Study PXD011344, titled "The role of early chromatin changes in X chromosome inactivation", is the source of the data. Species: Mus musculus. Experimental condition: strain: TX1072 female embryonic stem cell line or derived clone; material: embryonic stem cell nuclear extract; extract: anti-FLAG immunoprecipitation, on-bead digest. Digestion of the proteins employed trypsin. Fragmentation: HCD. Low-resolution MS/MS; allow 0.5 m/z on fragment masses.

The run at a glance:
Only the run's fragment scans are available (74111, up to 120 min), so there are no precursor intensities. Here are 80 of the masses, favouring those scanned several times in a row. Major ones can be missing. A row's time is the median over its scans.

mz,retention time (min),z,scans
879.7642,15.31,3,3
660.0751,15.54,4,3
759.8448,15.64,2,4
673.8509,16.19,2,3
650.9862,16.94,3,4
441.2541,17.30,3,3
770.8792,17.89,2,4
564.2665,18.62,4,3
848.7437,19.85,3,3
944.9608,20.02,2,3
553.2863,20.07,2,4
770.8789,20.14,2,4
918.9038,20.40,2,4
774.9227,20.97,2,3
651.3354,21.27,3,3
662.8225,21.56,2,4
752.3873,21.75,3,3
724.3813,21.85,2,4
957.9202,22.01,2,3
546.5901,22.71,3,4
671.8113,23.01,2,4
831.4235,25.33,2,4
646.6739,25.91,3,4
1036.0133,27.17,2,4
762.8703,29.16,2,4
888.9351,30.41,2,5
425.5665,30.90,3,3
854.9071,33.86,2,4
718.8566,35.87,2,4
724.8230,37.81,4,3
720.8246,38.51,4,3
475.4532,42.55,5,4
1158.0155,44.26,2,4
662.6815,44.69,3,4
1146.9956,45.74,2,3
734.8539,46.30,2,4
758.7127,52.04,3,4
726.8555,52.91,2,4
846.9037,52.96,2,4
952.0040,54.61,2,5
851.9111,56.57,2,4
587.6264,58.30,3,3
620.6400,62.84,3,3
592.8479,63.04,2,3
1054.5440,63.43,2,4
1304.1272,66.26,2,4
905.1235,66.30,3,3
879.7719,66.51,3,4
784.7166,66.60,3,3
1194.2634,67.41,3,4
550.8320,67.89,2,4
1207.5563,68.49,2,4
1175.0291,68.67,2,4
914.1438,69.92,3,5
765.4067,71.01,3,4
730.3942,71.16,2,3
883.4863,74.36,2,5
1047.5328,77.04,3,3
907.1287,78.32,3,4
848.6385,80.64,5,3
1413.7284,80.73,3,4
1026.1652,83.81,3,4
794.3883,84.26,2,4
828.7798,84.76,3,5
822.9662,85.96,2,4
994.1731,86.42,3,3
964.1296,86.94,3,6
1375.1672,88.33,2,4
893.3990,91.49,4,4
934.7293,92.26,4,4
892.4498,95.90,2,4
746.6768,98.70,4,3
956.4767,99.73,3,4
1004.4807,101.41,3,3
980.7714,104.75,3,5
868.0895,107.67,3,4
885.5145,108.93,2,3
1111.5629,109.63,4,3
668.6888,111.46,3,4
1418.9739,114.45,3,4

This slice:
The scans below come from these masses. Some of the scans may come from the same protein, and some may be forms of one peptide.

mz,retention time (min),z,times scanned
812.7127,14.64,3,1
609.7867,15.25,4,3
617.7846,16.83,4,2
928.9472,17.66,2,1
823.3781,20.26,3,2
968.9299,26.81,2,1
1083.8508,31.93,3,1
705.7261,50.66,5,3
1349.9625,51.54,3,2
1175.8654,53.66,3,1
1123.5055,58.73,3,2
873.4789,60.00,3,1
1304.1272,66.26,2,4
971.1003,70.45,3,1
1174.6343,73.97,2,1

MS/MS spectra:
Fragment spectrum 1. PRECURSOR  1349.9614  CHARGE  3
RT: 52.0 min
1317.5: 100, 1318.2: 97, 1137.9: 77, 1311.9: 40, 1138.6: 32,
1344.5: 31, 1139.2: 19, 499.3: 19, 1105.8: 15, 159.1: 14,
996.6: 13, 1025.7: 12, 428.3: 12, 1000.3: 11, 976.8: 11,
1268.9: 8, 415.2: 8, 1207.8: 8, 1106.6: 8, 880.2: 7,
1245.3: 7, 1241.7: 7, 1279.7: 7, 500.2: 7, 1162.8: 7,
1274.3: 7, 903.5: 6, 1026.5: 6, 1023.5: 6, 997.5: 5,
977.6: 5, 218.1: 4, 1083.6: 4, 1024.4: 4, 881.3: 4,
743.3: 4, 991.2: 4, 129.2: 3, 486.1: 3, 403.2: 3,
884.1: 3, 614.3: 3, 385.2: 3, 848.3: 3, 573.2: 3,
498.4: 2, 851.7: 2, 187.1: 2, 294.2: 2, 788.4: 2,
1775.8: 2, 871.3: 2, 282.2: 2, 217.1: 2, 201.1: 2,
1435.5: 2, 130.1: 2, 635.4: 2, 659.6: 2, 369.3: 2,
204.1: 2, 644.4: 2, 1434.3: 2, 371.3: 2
Proposed peptides:
* DLWASKSDNEETLGRPAQPPNAGES[+79.9663]PHSPGVEDAPIAK, likely
Annotated peaks: 1317.5 (precursor-H3PO4 3+), 1311.9 (y37 3+), 499.3 (y5), 159.1 (W immonium), 996.6 (y10), 1025.7 (y20 2+), 428.3 (y4), 1000.3 (b18 2+), 976.8 (y20-H3PO4 2+ or y19 2+), 1268.9 (b37-H3PO4 3+), 415.2 (b3), 1207.8 (b34 3+), 1245.3 (b36-H3PO4 3+), 500.2 (y5 M+1), 903.5 (b8), 997.5 (y10 M+1), 218.1 (y2), 1083.6 (y11), 129.2 (y1-H2O), 486.1 (b4), 614.3 (y6), 573.2 (b5), 788.4 (b7), 1434.3 (b27-H3PO4 2+)

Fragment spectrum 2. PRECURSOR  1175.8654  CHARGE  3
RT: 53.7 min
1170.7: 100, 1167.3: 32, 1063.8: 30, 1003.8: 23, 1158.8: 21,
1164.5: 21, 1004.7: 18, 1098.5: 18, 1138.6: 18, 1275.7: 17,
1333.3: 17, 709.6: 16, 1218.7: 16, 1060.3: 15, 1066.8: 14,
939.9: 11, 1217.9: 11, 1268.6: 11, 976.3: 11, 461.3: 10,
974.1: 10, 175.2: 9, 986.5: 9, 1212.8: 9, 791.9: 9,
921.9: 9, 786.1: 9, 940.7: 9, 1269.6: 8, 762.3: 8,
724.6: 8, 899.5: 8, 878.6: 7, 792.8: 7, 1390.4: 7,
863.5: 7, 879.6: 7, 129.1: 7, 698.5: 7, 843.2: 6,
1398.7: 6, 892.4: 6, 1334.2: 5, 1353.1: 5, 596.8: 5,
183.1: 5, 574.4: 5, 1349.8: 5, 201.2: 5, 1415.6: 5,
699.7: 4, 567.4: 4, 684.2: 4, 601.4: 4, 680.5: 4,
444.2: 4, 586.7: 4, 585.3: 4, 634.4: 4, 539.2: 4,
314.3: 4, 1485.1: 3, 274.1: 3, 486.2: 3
Proposed peptides:
* LSENNCSLDDWEIGAGHLSSSAFNSEKN[+0.9840]ESKR, likely
Annotated peaks: 1003.8 (y19 2+), 1138.6 (y31 3+), 1275.7 (y23 2+), 1333.3 (y24 2+), 1060.3 (y20 2+ or y29-H2O 3+), 939.9 (y17 2+), 1217.9 (b23 2+ or y22 2+), 976.3 (b9), 175.2 (y1), 762.3 (y6), 183.1 (b2-H2O), 201.2 (b2), 444.2 (b4), 634.4 (y5)

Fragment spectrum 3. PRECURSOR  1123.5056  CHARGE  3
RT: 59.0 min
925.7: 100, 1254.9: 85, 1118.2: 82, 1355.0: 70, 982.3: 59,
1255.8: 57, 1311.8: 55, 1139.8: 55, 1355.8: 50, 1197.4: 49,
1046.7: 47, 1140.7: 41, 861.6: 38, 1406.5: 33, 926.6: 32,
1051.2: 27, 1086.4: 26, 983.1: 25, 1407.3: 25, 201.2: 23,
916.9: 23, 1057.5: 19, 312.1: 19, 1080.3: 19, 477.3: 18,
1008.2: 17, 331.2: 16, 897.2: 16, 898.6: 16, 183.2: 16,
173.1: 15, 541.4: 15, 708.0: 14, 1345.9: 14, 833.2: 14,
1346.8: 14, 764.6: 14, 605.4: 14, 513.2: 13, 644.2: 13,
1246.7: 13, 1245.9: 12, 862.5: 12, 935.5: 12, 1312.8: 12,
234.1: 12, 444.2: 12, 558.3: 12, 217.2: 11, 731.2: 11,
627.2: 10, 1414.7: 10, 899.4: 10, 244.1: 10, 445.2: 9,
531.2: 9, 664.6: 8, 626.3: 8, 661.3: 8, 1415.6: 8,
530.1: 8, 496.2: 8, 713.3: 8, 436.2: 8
Proposed peptides:
* LSENNCSLDDWEIGAGHLSSSAFNSEKNESK, near certain
Annotated peaks: 925.7 (y18 2+), 1254.9 (y23 2+), 1355.0 (y25 2+), 982.3 (y19 2+), 1139.8 (y21 2+), 1197.4 (y22 2+), 1046.7 (y20 2+), 861.6 (y16 2+), 1406.5 (y26 2+ or b12), 201.2 (b2), 312.1 (b3-H2O), 477.3 (y4), 897.2 (y17 2+), 183.2 (b2-H2O), 173.1 (a2), 708.0 (y13 2+), 833.2 (y15 2+), 764.6 (y14 2+), 605.4 (y5), 935.5 (y8), 234.1 (y2), 444.2 (b4), 558.3 (b5), 217.2 (y2-NH3), 731.2 (b7-NH3), 1414.7 (y13), 664.6 (y12 2+), 661.3 (b6), 1415.6 (y13 M+1), 530.1 (a5)

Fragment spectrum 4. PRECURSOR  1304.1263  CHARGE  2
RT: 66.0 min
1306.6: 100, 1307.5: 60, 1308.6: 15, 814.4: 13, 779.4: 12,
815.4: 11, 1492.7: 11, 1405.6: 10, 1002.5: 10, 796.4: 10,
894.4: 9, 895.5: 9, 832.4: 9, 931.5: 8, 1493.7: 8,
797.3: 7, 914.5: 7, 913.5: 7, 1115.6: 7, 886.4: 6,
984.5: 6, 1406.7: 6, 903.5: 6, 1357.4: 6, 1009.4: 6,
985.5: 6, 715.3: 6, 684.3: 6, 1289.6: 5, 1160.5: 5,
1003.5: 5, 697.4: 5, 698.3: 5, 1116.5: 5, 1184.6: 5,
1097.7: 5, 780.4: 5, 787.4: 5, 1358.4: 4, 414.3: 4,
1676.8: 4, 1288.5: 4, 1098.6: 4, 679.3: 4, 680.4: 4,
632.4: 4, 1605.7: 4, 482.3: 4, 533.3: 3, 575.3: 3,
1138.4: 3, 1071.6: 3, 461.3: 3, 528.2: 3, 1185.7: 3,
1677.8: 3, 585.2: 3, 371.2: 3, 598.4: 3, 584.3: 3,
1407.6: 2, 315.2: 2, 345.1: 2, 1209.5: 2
Proposed peptides:
* VSTTENSLVALSVPAEDDTCNSQVK, near certain
Annotated peaks: 1306.6 (y12), 1307.5 (y12 M+1), 814.4 (b8-H2O), 779.4 (y7), 1492.7 (y14), 1405.6 (y13), 1002.5 (b10), 894.4 (y8), 832.4 (b8), 931.5 (b9), 1493.7 (y14 M+1), 914.5 (b9-NH3), 913.5 (b9-H2O), 1115.6 (b11), 984.5 (b10-H2O), 1406.7 (y13 M+1), 903.5 (a9), 1009.4 (y9), 1289.6 (y12-NH3), 1160.5 (y22 2+), 1003.5 (b10 M+1), 1116.5 (b11 M+1), 1184.6 (b12-H2O), 1097.7 (b11-H2O), 780.4 (y7 M+1), 1676.8 (y16), 1288.5 (y12-H2O), 632.4 (b6), 1605.7 (y15), 575.3 (y5), 1138.4 (y10), 461.3 (y4), 1677.8 (y16 M+1), 371.2 (b4-H2O), 1209.5 (y11)

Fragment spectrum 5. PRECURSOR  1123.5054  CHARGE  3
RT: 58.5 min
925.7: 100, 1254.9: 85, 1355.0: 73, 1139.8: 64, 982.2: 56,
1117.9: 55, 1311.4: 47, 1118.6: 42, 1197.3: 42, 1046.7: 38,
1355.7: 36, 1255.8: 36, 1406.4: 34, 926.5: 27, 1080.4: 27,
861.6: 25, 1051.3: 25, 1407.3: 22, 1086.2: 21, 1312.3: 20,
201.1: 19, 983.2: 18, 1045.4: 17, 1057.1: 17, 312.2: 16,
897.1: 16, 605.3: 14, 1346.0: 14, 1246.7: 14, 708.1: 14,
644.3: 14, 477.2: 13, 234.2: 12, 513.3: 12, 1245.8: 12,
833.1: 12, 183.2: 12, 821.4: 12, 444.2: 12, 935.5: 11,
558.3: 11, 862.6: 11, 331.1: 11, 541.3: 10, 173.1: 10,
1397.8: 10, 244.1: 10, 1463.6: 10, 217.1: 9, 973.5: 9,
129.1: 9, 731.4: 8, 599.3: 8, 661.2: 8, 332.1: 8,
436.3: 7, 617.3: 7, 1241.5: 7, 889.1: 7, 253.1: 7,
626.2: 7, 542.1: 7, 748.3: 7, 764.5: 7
The same precursor as scan 3. Shared peaks include that scan's y17 2+, y18 2+, y19 2+, y20 2+, y21 2+, y22 2+, y23 2+ and y25 2+.
Proposed peptides:
* LSENNCSLDDWEIGAGHLSSSAFNSEKNESK, near certain
Annotated peaks: 925.7 (y18 2+), 1254.9 (y23 2+), 1355.0 (y25 2+), 1139.8 (y21 2+), 982.2 (y19 2+), 1117.9 (precursor-H2O 3+), 1311.4 (y24 2+), 1197.3 (y22 2+), 1046.7 (y20 2+), 1406.4 (y26 2+), 861.6 (y16 2+), 1086.2 (y30 3+), 201.1 (b2), 1057.1 (y29 3+), 312.2 (b3-H2O), 897.1 (y17 2+), 605.3 (y5), 708.1 (y13 2+), 644.3 (b6-NH3), 477.2 (y4), 234.2 (y2), 1245.8 (y23-H2O 2+), 833.1 (y15 2+), 183.2 (b2-H2O), 821.4 (y7), 444.2 (b4), 935.5 (y8), 558.3 (b5), 541.3 (b5-NH3), 173.1 (a2), 1463.6 (y27 2+), 217.1 (y2-NH3), 129.1 (y1-H2O), 731.4 (b7-NH3), 661.2 (b6), 617.3 (y18 3+), 748.3 (b7), 764.5 (y14 2+)

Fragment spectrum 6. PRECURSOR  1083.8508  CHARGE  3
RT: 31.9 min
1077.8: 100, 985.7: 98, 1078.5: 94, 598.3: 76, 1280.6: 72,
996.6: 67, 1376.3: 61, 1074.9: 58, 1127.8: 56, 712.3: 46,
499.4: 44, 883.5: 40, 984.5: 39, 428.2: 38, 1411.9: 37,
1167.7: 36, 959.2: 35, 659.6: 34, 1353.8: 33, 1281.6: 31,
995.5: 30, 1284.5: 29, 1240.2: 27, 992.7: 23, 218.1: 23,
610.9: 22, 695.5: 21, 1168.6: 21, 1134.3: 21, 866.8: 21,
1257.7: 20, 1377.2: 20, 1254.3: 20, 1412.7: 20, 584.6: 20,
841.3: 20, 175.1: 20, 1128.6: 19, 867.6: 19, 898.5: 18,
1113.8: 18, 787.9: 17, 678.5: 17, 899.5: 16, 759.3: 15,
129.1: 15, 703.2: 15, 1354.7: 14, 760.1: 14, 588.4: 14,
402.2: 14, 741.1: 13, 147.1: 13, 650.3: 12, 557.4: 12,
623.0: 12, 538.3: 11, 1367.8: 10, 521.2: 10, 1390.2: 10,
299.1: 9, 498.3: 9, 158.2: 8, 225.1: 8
Proposed peptides:
* SD[-18.0106]NEETLGRPAQPPNAGESPHSPGVEDAPIAK, long shot
* S[-18.0106]DNEETLGRPAQPPNAGESPHSPGVEDAPIAK, long shot
* SDNE[-18.0106]ETLGRPAQPPNAGESPHSPGVEDAPIAK, long shot
* SDNEE[-18.0106]TLGRPAQPPNAGESPHSPGVEDAPIAK, long shot
The doubt is over which residue is modified.
Annotated peaks (best match): 1077.8 (precursor-H2O 3+), 985.7 (y20 2+), 1280.6 (b12), 996.6 (y10), 1376.3 (b27 2+), 1127.8 (b22 2+), 499.4 (y5), 984.5 (b9), 428.2 (y4 or b4), 1411.9 (y28 2+ or b28 2+), 659.6 (y13 2+), 1281.6 (b12 M+1), 1240.2 (y25 2+), 218.1 (y2), 610.9 (y12 2+), 1254.3 (b25 2+), 898.5 (y27 3+), 129.1 (y1-H2O), 703.2 (y14 2+), 147.1 (y1), 557.4 (b5), 299.1 (b3)

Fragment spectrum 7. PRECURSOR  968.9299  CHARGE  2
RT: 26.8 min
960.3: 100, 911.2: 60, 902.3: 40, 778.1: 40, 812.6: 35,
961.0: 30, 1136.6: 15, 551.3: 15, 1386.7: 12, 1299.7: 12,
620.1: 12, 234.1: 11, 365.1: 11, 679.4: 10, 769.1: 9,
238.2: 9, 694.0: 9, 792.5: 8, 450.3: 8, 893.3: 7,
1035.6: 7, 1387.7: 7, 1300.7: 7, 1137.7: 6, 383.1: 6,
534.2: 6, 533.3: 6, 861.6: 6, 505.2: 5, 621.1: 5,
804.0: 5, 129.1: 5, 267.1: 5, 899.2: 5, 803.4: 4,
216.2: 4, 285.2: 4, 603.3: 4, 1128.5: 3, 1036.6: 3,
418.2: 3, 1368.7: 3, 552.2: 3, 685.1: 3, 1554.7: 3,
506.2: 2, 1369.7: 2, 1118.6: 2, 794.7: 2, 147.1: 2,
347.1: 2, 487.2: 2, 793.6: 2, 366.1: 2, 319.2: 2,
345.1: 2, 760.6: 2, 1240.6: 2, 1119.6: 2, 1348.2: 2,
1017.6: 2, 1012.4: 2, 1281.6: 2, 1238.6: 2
Proposed peptides:
* QSS[+79.9663]PASYTNELKTSESK, very likely
Annotated peaks: 960.3 (precursor-H2O 2+), 902.3 (b8), 778.1 (y14 2+), 812.6 (y15-H3PO4 2+), 1136.6 (y10), 551.3 (y5 or b5), 1386.7 (y12), 1299.7 (y11), 620.1 (b6-H2O), 234.1 (y2), 365.1 (b3-H2O), 679.4 (y6), 769.1 (y14-H2O 2+), 694.0 (y12 2+ or b12 2+), 792.5 (y7), 450.3 (y4), 1035.6 (y9), 1387.7 (y12 M+1), 1300.7 (y11 M+1), 1137.7 (y10 M+1), 383.1 (b3), 534.2 (b5-NH3), 861.6 (y15 2+), 129.1 (y1-H2O), 803.4 (b15-H3PO4 2+), 285.2 (b3-H3PO4), 1128.5 (b10-NH3), 1036.6 (y9 M+1), 1554.7 (y14), 1118.6 (y10-H2O), 147.1 (y1), 793.6 (y7 M+1), 1240.6 (b11-H2O), 1017.6 (y9-H2O), 1281.6 (y11-H2O)

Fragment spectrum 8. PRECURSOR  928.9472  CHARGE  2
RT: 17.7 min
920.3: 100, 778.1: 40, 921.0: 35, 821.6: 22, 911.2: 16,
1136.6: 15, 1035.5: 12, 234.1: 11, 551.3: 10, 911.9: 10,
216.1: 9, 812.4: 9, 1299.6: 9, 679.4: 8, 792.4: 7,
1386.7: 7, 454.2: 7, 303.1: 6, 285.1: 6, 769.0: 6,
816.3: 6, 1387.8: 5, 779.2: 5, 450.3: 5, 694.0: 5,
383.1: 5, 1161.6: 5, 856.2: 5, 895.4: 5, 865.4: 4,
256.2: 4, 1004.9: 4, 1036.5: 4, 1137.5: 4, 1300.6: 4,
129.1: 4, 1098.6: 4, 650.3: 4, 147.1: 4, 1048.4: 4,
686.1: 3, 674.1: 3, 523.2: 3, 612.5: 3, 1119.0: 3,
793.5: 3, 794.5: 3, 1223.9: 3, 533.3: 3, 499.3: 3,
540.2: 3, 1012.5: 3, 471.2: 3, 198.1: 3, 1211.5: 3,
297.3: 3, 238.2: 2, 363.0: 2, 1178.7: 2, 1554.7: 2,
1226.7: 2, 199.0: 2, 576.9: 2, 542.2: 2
Against scan 7, this peptide measures about 79.97 Da lighter. The peaks in common include that scan's y6, y7, y9, y10, y11, y12, y14 and y14 2+. Moved by the same mass, divided by the ion's charge: that scan's b3 to 303.1, y15 2+ to 821.6.
Proposed peptides:
* QSSPASYTNELKTSESK, near certain
Annotated peaks: 920.3 (precursor-H2O 2+), 778.1 (y14 2+), 821.6 (y15 2+), 1136.6 (y10), 1035.5 (y9), 234.1 (y2), 551.3 (y5), 216.1 (b2), 812.4 (b15 2+ or y15-H2O 2+), 1299.6 (y11), 679.4 (y6), 792.4 (y7), 1386.7 (y12), 454.2 (b5-NH3), 303.1 (b3), 285.1 (b3-H2O), 1387.8 (y12 M+1), 450.3 (y4), 694.0 (y12 2+), 383.1 (b4-NH3), 1161.6 (b11-NH3), 1036.5 (y9 M+1), 1137.5 (y10 M+1), 1300.6 (y11 M+1), 129.1 (y1-H2O), 650.3 (y11 2+), 147.1 (y1), 1048.4 (b10-NH3), 793.5 (y7 M+1), 533.3 (y5-H2O), 540.2 (b6-H2O), 471.2 (b5), 198.1 (b2-H2O), 1554.7 (y14)

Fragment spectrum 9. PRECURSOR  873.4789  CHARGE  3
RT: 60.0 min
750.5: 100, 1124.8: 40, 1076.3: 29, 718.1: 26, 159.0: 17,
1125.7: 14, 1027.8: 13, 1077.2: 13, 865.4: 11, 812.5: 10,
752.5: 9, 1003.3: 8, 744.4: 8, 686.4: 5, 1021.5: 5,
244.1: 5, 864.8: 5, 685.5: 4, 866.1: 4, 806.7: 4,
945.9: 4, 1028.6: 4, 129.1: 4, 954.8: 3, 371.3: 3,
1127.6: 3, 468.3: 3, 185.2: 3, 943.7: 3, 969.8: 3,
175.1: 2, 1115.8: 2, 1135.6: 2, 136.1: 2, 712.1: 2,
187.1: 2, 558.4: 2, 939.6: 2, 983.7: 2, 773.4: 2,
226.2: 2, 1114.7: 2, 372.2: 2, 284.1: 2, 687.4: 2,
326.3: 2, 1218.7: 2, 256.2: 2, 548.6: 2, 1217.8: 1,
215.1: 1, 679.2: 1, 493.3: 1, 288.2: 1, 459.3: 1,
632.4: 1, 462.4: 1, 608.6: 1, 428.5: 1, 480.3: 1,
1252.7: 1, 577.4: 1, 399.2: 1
Proposed peptides:
* IAWPPPAELGGSGSALEEGIKVSKPK, near certain
Annotated peaks: 750.5 (y23 3+), 1124.8 (y23 2+), 1076.3 (y22 2+), 718.1 (y22 3+), 159.0 (W immonium), 1027.8 (y21 2+), 812.5 (y24 3+), 686.4 (y6), 244.1 (y2), 129.1 (y1-H2O), 371.3 (b3), 468.3 (b4), 185.2 (b2), 943.7 (y19 2+), 558.4 (y5), 687.4 (y6 M+1)

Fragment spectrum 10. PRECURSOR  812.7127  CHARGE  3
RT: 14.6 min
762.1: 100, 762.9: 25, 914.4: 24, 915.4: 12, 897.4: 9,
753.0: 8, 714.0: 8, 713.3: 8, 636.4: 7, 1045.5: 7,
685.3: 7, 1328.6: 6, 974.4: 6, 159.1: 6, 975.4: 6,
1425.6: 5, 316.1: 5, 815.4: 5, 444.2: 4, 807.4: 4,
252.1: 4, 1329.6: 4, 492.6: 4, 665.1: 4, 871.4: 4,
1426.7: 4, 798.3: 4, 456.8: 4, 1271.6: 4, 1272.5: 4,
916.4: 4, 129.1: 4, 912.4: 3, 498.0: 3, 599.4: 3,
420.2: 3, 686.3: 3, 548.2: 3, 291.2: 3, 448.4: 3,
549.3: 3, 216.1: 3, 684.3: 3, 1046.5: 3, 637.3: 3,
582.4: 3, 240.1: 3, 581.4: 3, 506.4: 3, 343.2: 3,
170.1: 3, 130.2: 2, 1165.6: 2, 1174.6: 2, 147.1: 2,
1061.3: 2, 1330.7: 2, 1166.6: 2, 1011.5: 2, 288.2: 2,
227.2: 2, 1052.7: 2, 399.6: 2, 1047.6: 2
Proposed peptides:
* WEQKENVPPGPEACSVHQEGSK, near certain
Annotated peaks: 762.1 (y15 2+), 914.4 (b7), 915.4 (b7 M+1), 897.4 (b7-NH3), 753.0 (y15-H2O 2+), 713.3 (y14 2+), 636.4 (y12 2+), 1045.5 (y10), 685.3 (y6), 1328.6 (y13), 974.4 (y9), 1425.6 (y14), 316.1 (b2), 815.4 (b6), 444.2 (b3), 1329.6 (y13 M+1), 871.4 (y8), 1426.7 (y14 M+1), 798.3 (b6-NH3), 1271.6 (y12), 1272.5 (y12 M+1), 129.1 (y1-H2O), 420.2 (y4), 686.3 (y6 M+1), 548.2 (y5), 291.2 (y3), 216.1 (y2-H2O), 684.3 (b5-NH3), 1046.5 (y10 M+1), 506.4 (b8 2+), 343.2 (y6 2+), 1165.6 (b10), 1174.6 (y11), 147.1 (y1), 1166.6 (b10 M+1), 1011.5 (b8), 288.2 (a2)

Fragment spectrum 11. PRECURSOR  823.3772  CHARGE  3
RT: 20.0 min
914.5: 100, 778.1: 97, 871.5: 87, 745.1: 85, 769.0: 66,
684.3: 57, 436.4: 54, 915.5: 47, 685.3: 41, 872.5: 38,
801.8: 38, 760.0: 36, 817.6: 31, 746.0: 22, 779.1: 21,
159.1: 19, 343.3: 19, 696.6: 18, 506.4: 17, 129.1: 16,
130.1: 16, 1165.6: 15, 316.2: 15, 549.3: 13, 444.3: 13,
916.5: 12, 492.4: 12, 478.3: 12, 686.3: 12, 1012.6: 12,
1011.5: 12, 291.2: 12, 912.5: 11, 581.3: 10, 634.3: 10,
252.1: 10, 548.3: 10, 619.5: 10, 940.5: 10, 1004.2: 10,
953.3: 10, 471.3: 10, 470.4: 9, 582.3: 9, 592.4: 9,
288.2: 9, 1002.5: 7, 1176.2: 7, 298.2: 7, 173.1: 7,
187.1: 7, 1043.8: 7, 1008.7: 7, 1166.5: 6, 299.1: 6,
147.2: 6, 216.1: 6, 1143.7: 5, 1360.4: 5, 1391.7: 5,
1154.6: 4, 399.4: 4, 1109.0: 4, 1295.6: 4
Against scan 10, this peptide measures about 31.99 Da heavier. The peaks in common include that scan's b8 2+, b10, y1, y3, y5, y6, y6 2+ and y8. Shifted by that mass, divided by the ion's charge: that scan's y15 2+ to 778.1.
Proposed peptides:
* WEQKENVPPGPEAC[+31.9898]SVHQEGSK, very likely
Annotated peaks: 914.5 (b7), 778.1 (y15 2+), 871.5 (y8), 769.0 (y15-H2O 2+ or b21-H2O 3+), 436.4 (y8 2+), 915.5 (b7 M+1), 685.3 (y6), 872.5 (y8 M+1), 817.6 (precursor-H2O 3+), 159.1 (W immonium), 343.3 (y6 2+), 696.6 (b12 2+), 506.4 (b8 2+), 129.1 (y1-H2O), 1165.6 (b10), 316.2 (b2), 444.3 (b3), 686.3 (y6 M+1), 1011.5 (b8), 291.2 (y3), 548.3 (y5), 1004.2 (y19-H2O 2+), 288.2 (a2), 298.2 (b2-H2O), 1166.5 (b10 M+1), 147.2 (y1), 216.1 (y2-H2O), 1391.7 (b12), 1109.0 (b20-H2O 2+)

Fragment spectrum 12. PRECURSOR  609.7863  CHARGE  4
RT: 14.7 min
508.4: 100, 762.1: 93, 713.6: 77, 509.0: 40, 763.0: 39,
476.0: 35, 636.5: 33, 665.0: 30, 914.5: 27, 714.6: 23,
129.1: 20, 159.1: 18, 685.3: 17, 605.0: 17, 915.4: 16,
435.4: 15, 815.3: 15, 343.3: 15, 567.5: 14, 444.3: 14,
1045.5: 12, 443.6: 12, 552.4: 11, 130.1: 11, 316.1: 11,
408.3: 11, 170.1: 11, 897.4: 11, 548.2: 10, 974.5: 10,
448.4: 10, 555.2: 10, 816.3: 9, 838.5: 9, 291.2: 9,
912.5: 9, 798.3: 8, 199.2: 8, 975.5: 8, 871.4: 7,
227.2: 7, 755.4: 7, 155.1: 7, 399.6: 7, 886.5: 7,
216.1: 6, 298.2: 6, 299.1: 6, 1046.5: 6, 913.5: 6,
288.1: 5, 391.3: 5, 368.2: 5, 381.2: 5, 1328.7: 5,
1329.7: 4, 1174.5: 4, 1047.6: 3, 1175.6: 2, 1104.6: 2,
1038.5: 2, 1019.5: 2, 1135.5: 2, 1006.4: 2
Same neutral mass as scan 10, in a different charge state and at about the same time. The peaks in common include that scan's y8, y9, y10, y11, y12 2+, y13, y14 2+ and y15 2+.
Proposed peptides:
* WEQKENVPPGPEACSVHQEGSK, near certain
Annotated peaks: 508.4 (y15 3+), 762.1 (y15 2+), 713.6 (y14 2+), 476.0 (y14 3+), 636.5 (y12 2+), 665.0 (y13 2+), 914.5 (b7), 129.1 (y1-H2O), 685.3 (y6), 915.4 (b7 M+1), 815.3 (b6), 343.3 (y6 2+), 444.3 (b3), 1045.5 (y10), 443.6 (y13 3+), 316.1 (b2), 408.3 (b6 2+), 897.4 (b7-NH3), 548.2 (y5), 974.5 (y9), 555.2 (b4-NH3 or b9 2+), 816.3 (b6 M+1), 291.2 (y3), 798.3 (b6-NH3), 871.4 (y8), 886.5 (a7), 216.1 (y2-H2O), 298.2 (b2-H2O), 1046.5 (y10 M+1), 288.1 (a2), 1328.7 (y13), 1329.7 (y13 M+1), 1174.5 (y11), 1175.6 (y11 M+1)

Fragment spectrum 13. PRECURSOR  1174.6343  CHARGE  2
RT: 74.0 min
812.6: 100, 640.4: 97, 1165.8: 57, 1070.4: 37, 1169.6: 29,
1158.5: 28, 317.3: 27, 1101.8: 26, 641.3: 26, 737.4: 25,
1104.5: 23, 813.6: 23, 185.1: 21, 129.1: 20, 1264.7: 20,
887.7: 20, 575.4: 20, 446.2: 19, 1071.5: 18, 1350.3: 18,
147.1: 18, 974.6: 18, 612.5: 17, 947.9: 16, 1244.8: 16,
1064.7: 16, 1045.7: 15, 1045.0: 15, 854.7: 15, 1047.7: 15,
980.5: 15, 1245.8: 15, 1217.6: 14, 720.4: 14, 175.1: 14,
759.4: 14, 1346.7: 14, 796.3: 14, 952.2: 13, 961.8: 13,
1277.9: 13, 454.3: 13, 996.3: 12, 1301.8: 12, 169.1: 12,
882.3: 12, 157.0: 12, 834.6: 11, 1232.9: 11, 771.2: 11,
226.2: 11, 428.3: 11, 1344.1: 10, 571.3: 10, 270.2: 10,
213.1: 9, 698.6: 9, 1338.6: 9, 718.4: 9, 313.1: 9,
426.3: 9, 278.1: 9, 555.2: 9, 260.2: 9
Proposed peptides:
* LRIAWPPPAELGGSGSALEEGIK, near certain
Annotated peaks: 640.4 (b5), 1165.8 (precursor-H2O 2+), 317.3 (y3), 1101.8 (b22 2+), 641.3 (b5 M+1), 737.4 (b6), 1104.5 (y12), 129.1 (y1-H2O), 887.7 (b18 2+), 575.4 (y5), 446.2 (y4), 147.1 (y1), 974.6 (a9), 612.5 (a5), 1244.8 (b11), 1245.8 (b11 M+1), 1217.6 (y13), 720.4 (b6-NH3), 759.4 (y7), 1346.7 (y14), 454.3 (b4), 1301.8 (b12), 834.6 (b7), 428.3 (y4-H2O), 270.2 (b2), 426.3 (a4), 260.2 (y2)

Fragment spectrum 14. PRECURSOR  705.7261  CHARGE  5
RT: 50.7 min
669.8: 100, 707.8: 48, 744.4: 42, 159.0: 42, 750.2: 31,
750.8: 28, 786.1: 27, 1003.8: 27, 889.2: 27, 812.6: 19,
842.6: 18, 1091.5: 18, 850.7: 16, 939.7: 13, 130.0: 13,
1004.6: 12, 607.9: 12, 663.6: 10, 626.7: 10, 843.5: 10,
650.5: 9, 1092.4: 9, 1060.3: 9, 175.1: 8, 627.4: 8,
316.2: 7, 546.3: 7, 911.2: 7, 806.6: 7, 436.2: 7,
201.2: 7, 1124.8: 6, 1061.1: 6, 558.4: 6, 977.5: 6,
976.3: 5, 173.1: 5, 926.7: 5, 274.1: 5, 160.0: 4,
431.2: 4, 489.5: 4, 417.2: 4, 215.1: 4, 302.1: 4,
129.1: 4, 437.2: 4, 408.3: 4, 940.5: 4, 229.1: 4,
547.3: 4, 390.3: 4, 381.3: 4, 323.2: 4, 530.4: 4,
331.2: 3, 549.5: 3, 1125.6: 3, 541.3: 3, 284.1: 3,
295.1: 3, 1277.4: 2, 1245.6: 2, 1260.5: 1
Compared with scan 3, the neutral mass is about 156.10 Da heavier. Shared peaks include that scan's b2 and b5. Moved by the same mass, divided by the ion's charge: that scan's y2 to 390.3 (y3 here), y13 2+ to 786.1 (y14 2+ here), y14 2+ to 842.6 (y15 2+ here), y15 2+ to 911.2 (y16 2+ here), y16 2+ to 939.7 (y17 2+ here).
Proposed peptides:
* LSENNCSLDDWEIGAGHLSSSAFNSEKNESKR, near certain
Annotated peaks: 669.8 (y19 3+), 744.4 (y6-NH3 or y21-H2O 3+), 159.0 (W immonium), 750.2 (y21 3+), 786.1 (y14 2+), 1003.8 (y19 2+), 889.2 (y24 3+), 842.6 (y15 2+), 1091.5 (b10 or y9), 850.7 (y23 3+), 939.7 (y17 2+), 607.9 (y16 3+), 663.6 (y19-H2O 3+), 626.7 (y17 3+), 650.5 (y18 3+), 1060.3 (y20 2+), 175.1 (y1), 911.2 (y16 2+), 201.2 (b2), 1124.8 (y21 2+), 558.4 (b5), 977.5 (y8), 976.3 (b9), 173.1 (a2), 302.1 (a3), 390.3 (y3), 381.3 (y6 2+), 541.3 (b5-NH3), 1277.4 (b11), 1260.5 (b11-NH3)

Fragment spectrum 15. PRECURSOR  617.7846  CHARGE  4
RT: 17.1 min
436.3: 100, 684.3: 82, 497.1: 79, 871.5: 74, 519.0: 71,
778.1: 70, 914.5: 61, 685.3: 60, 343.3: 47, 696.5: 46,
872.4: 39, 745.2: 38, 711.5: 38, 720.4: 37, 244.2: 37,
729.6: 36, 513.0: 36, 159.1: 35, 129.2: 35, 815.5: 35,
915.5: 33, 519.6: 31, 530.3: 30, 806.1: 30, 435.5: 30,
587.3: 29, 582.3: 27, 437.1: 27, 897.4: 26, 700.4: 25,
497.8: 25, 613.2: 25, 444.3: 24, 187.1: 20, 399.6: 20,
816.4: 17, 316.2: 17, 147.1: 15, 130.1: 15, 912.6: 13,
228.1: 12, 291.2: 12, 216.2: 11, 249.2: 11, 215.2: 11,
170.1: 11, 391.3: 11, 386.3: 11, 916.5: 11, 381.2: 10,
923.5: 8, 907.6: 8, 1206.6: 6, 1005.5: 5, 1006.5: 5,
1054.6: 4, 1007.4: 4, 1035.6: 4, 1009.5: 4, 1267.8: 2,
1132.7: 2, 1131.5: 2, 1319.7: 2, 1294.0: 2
The same neutral mass as scan 11, in a different charge state, but 3 min earlier. Shared peaks include that scan's b7, b12 2+, y1, y3, y6 2+, y8, y8 2+ and y15 2+.
Proposed peptides:
* WEQKENVPPGPEAC[+31.9898]SVHQEGSK, very likely
Annotated peaks: 436.3 (y8 2+), 871.5 (y8), 519.0 (y15 3+), 778.1 (y15 2+), 914.5 (b7), 343.3 (y6 2+), 696.5 (b12 2+), 872.4 (y8 M+1), 729.6 (y14 2+), 159.1 (W immonium), 129.2 (y1-H2O), 815.5 (b6), 915.5 (b7 M+1), 435.5 (y12 3+), 897.4 (b7-NH3), 444.3 (b3), 816.4 (b6 M+1), 316.2 (b2), 147.1 (y1), 291.2 (y3), 216.2 (y2-H2O), 1206.6 (y11), 1132.7 (y21-H2O 2+)

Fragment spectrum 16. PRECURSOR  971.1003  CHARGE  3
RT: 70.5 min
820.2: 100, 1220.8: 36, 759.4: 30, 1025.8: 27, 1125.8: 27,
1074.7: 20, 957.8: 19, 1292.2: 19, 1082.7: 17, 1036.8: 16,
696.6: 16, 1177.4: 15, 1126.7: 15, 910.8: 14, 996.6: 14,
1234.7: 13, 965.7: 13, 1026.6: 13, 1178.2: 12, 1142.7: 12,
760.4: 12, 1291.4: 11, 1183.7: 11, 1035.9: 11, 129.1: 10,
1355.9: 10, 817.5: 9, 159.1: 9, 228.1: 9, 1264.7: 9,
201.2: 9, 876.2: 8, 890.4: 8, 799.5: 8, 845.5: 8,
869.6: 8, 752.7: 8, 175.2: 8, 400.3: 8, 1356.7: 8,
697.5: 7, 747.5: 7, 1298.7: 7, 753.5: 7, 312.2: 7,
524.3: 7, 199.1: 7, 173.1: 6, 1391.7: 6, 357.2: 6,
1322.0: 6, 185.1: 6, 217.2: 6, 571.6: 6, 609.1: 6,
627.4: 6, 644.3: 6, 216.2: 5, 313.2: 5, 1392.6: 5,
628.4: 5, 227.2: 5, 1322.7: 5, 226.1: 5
Compared with scan 5, this peptide measures about 457.22 Da lighter. Recurring here: scan 5's b2. Shifted by that mass, divided by the ion's charge: scan 5's y21 2+ to 910.8 (y17 2+ here), y23 2+ to 1025.8 (y19 2+ here), y24 2+ to 1082.7 (y20 2+ here), y26 2+ to 1177.4 (y22 2+ here), y27 2+ to 1234.7 (y23 2+ here).
Proposed peptides:
* LSENNCSLDDWEIGAGHLSSSAFN[+0.9840]SEK, likely
Annotated peaks: 1025.8 (y19 2+), 1125.8 (y21 2+), 1082.7 (y20 2+), 696.6 (y14 2+ or y6), 1177.4 (y22 2+), 910.8 (y17 2+), 1234.7 (y23 2+), 1291.4 (y24 2+), 129.1 (y1-H2O), 1355.9 (y25 2+), 159.1 (W immonium), 1264.7 (y12), 201.2 (b2), 312.2 (b3-H2O), 173.1 (a2), 644.3 (b6-NH3)

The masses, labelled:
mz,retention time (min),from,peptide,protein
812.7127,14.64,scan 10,WEQKENVPPGPEACSVHQEGSK,Lima1
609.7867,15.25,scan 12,WEQKENVPPGPEACSVHQEGSK,Lima1
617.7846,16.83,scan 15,WEQKENVPPGPEAC[+31.9898]SVHQEGSK,Lima1
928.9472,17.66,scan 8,QSSPASYTNELKTSESK,Lima1
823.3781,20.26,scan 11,WEQKENVPPGPEAC[+31.9898]SVHQEGSK,Lima1
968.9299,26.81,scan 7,QSS[+79.9663]PASYTNELKTSESK,Lima1
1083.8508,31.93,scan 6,SD[-18.0106]NEETLGRPAQPPNAGESPHSPGVEDAPIAK (site uncertain),Lima1
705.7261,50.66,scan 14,LSENNCSLDDWEIGAGHLSSSAFNSEKNESKR,Lima1
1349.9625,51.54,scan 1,DLWASKSDNEETLGRPAQPPNAGES[+79.9663]PHSPGVEDAPIAK (uncertain),"Lima1, if the peptide is right"
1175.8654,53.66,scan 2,LSENNCSLDDWEIGAGHLSSSAFNSEKN[+0.9840]ESKR (uncertain),"Lima1, if the peptide is right"
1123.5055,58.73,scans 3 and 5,LSENNCSLDDWEIGAGHLSSSAFNSEKNESK,Lima1
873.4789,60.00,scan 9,IAWPPPAELGGSGSALEEGIKVSKPK,Lima1
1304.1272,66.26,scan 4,VSTTENSLVALSVPAEDDTCNSQVK,Lima1
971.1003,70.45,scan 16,LSENNCSLDDWEIGAGHLSSSAFN[+0.9840]SEK (uncertain),"Lima1, if the peptide is right"
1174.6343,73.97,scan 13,LRIAWPPPAELGGSGSALEEGIK,Lima1

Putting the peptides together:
- Scans 3, 4, 5, 6, 7, 8, 9, 10, 11, 12, 13, 14 and 15: 8 peptides of LIM domain and actin-binding protein 1 (Lima1, Q9ERG0). These scans cover residues 224-255, 281-297, 301-347, 467-498 and 526-553 of its 753 residues. Scans 1, 2 and 16 may belong here too.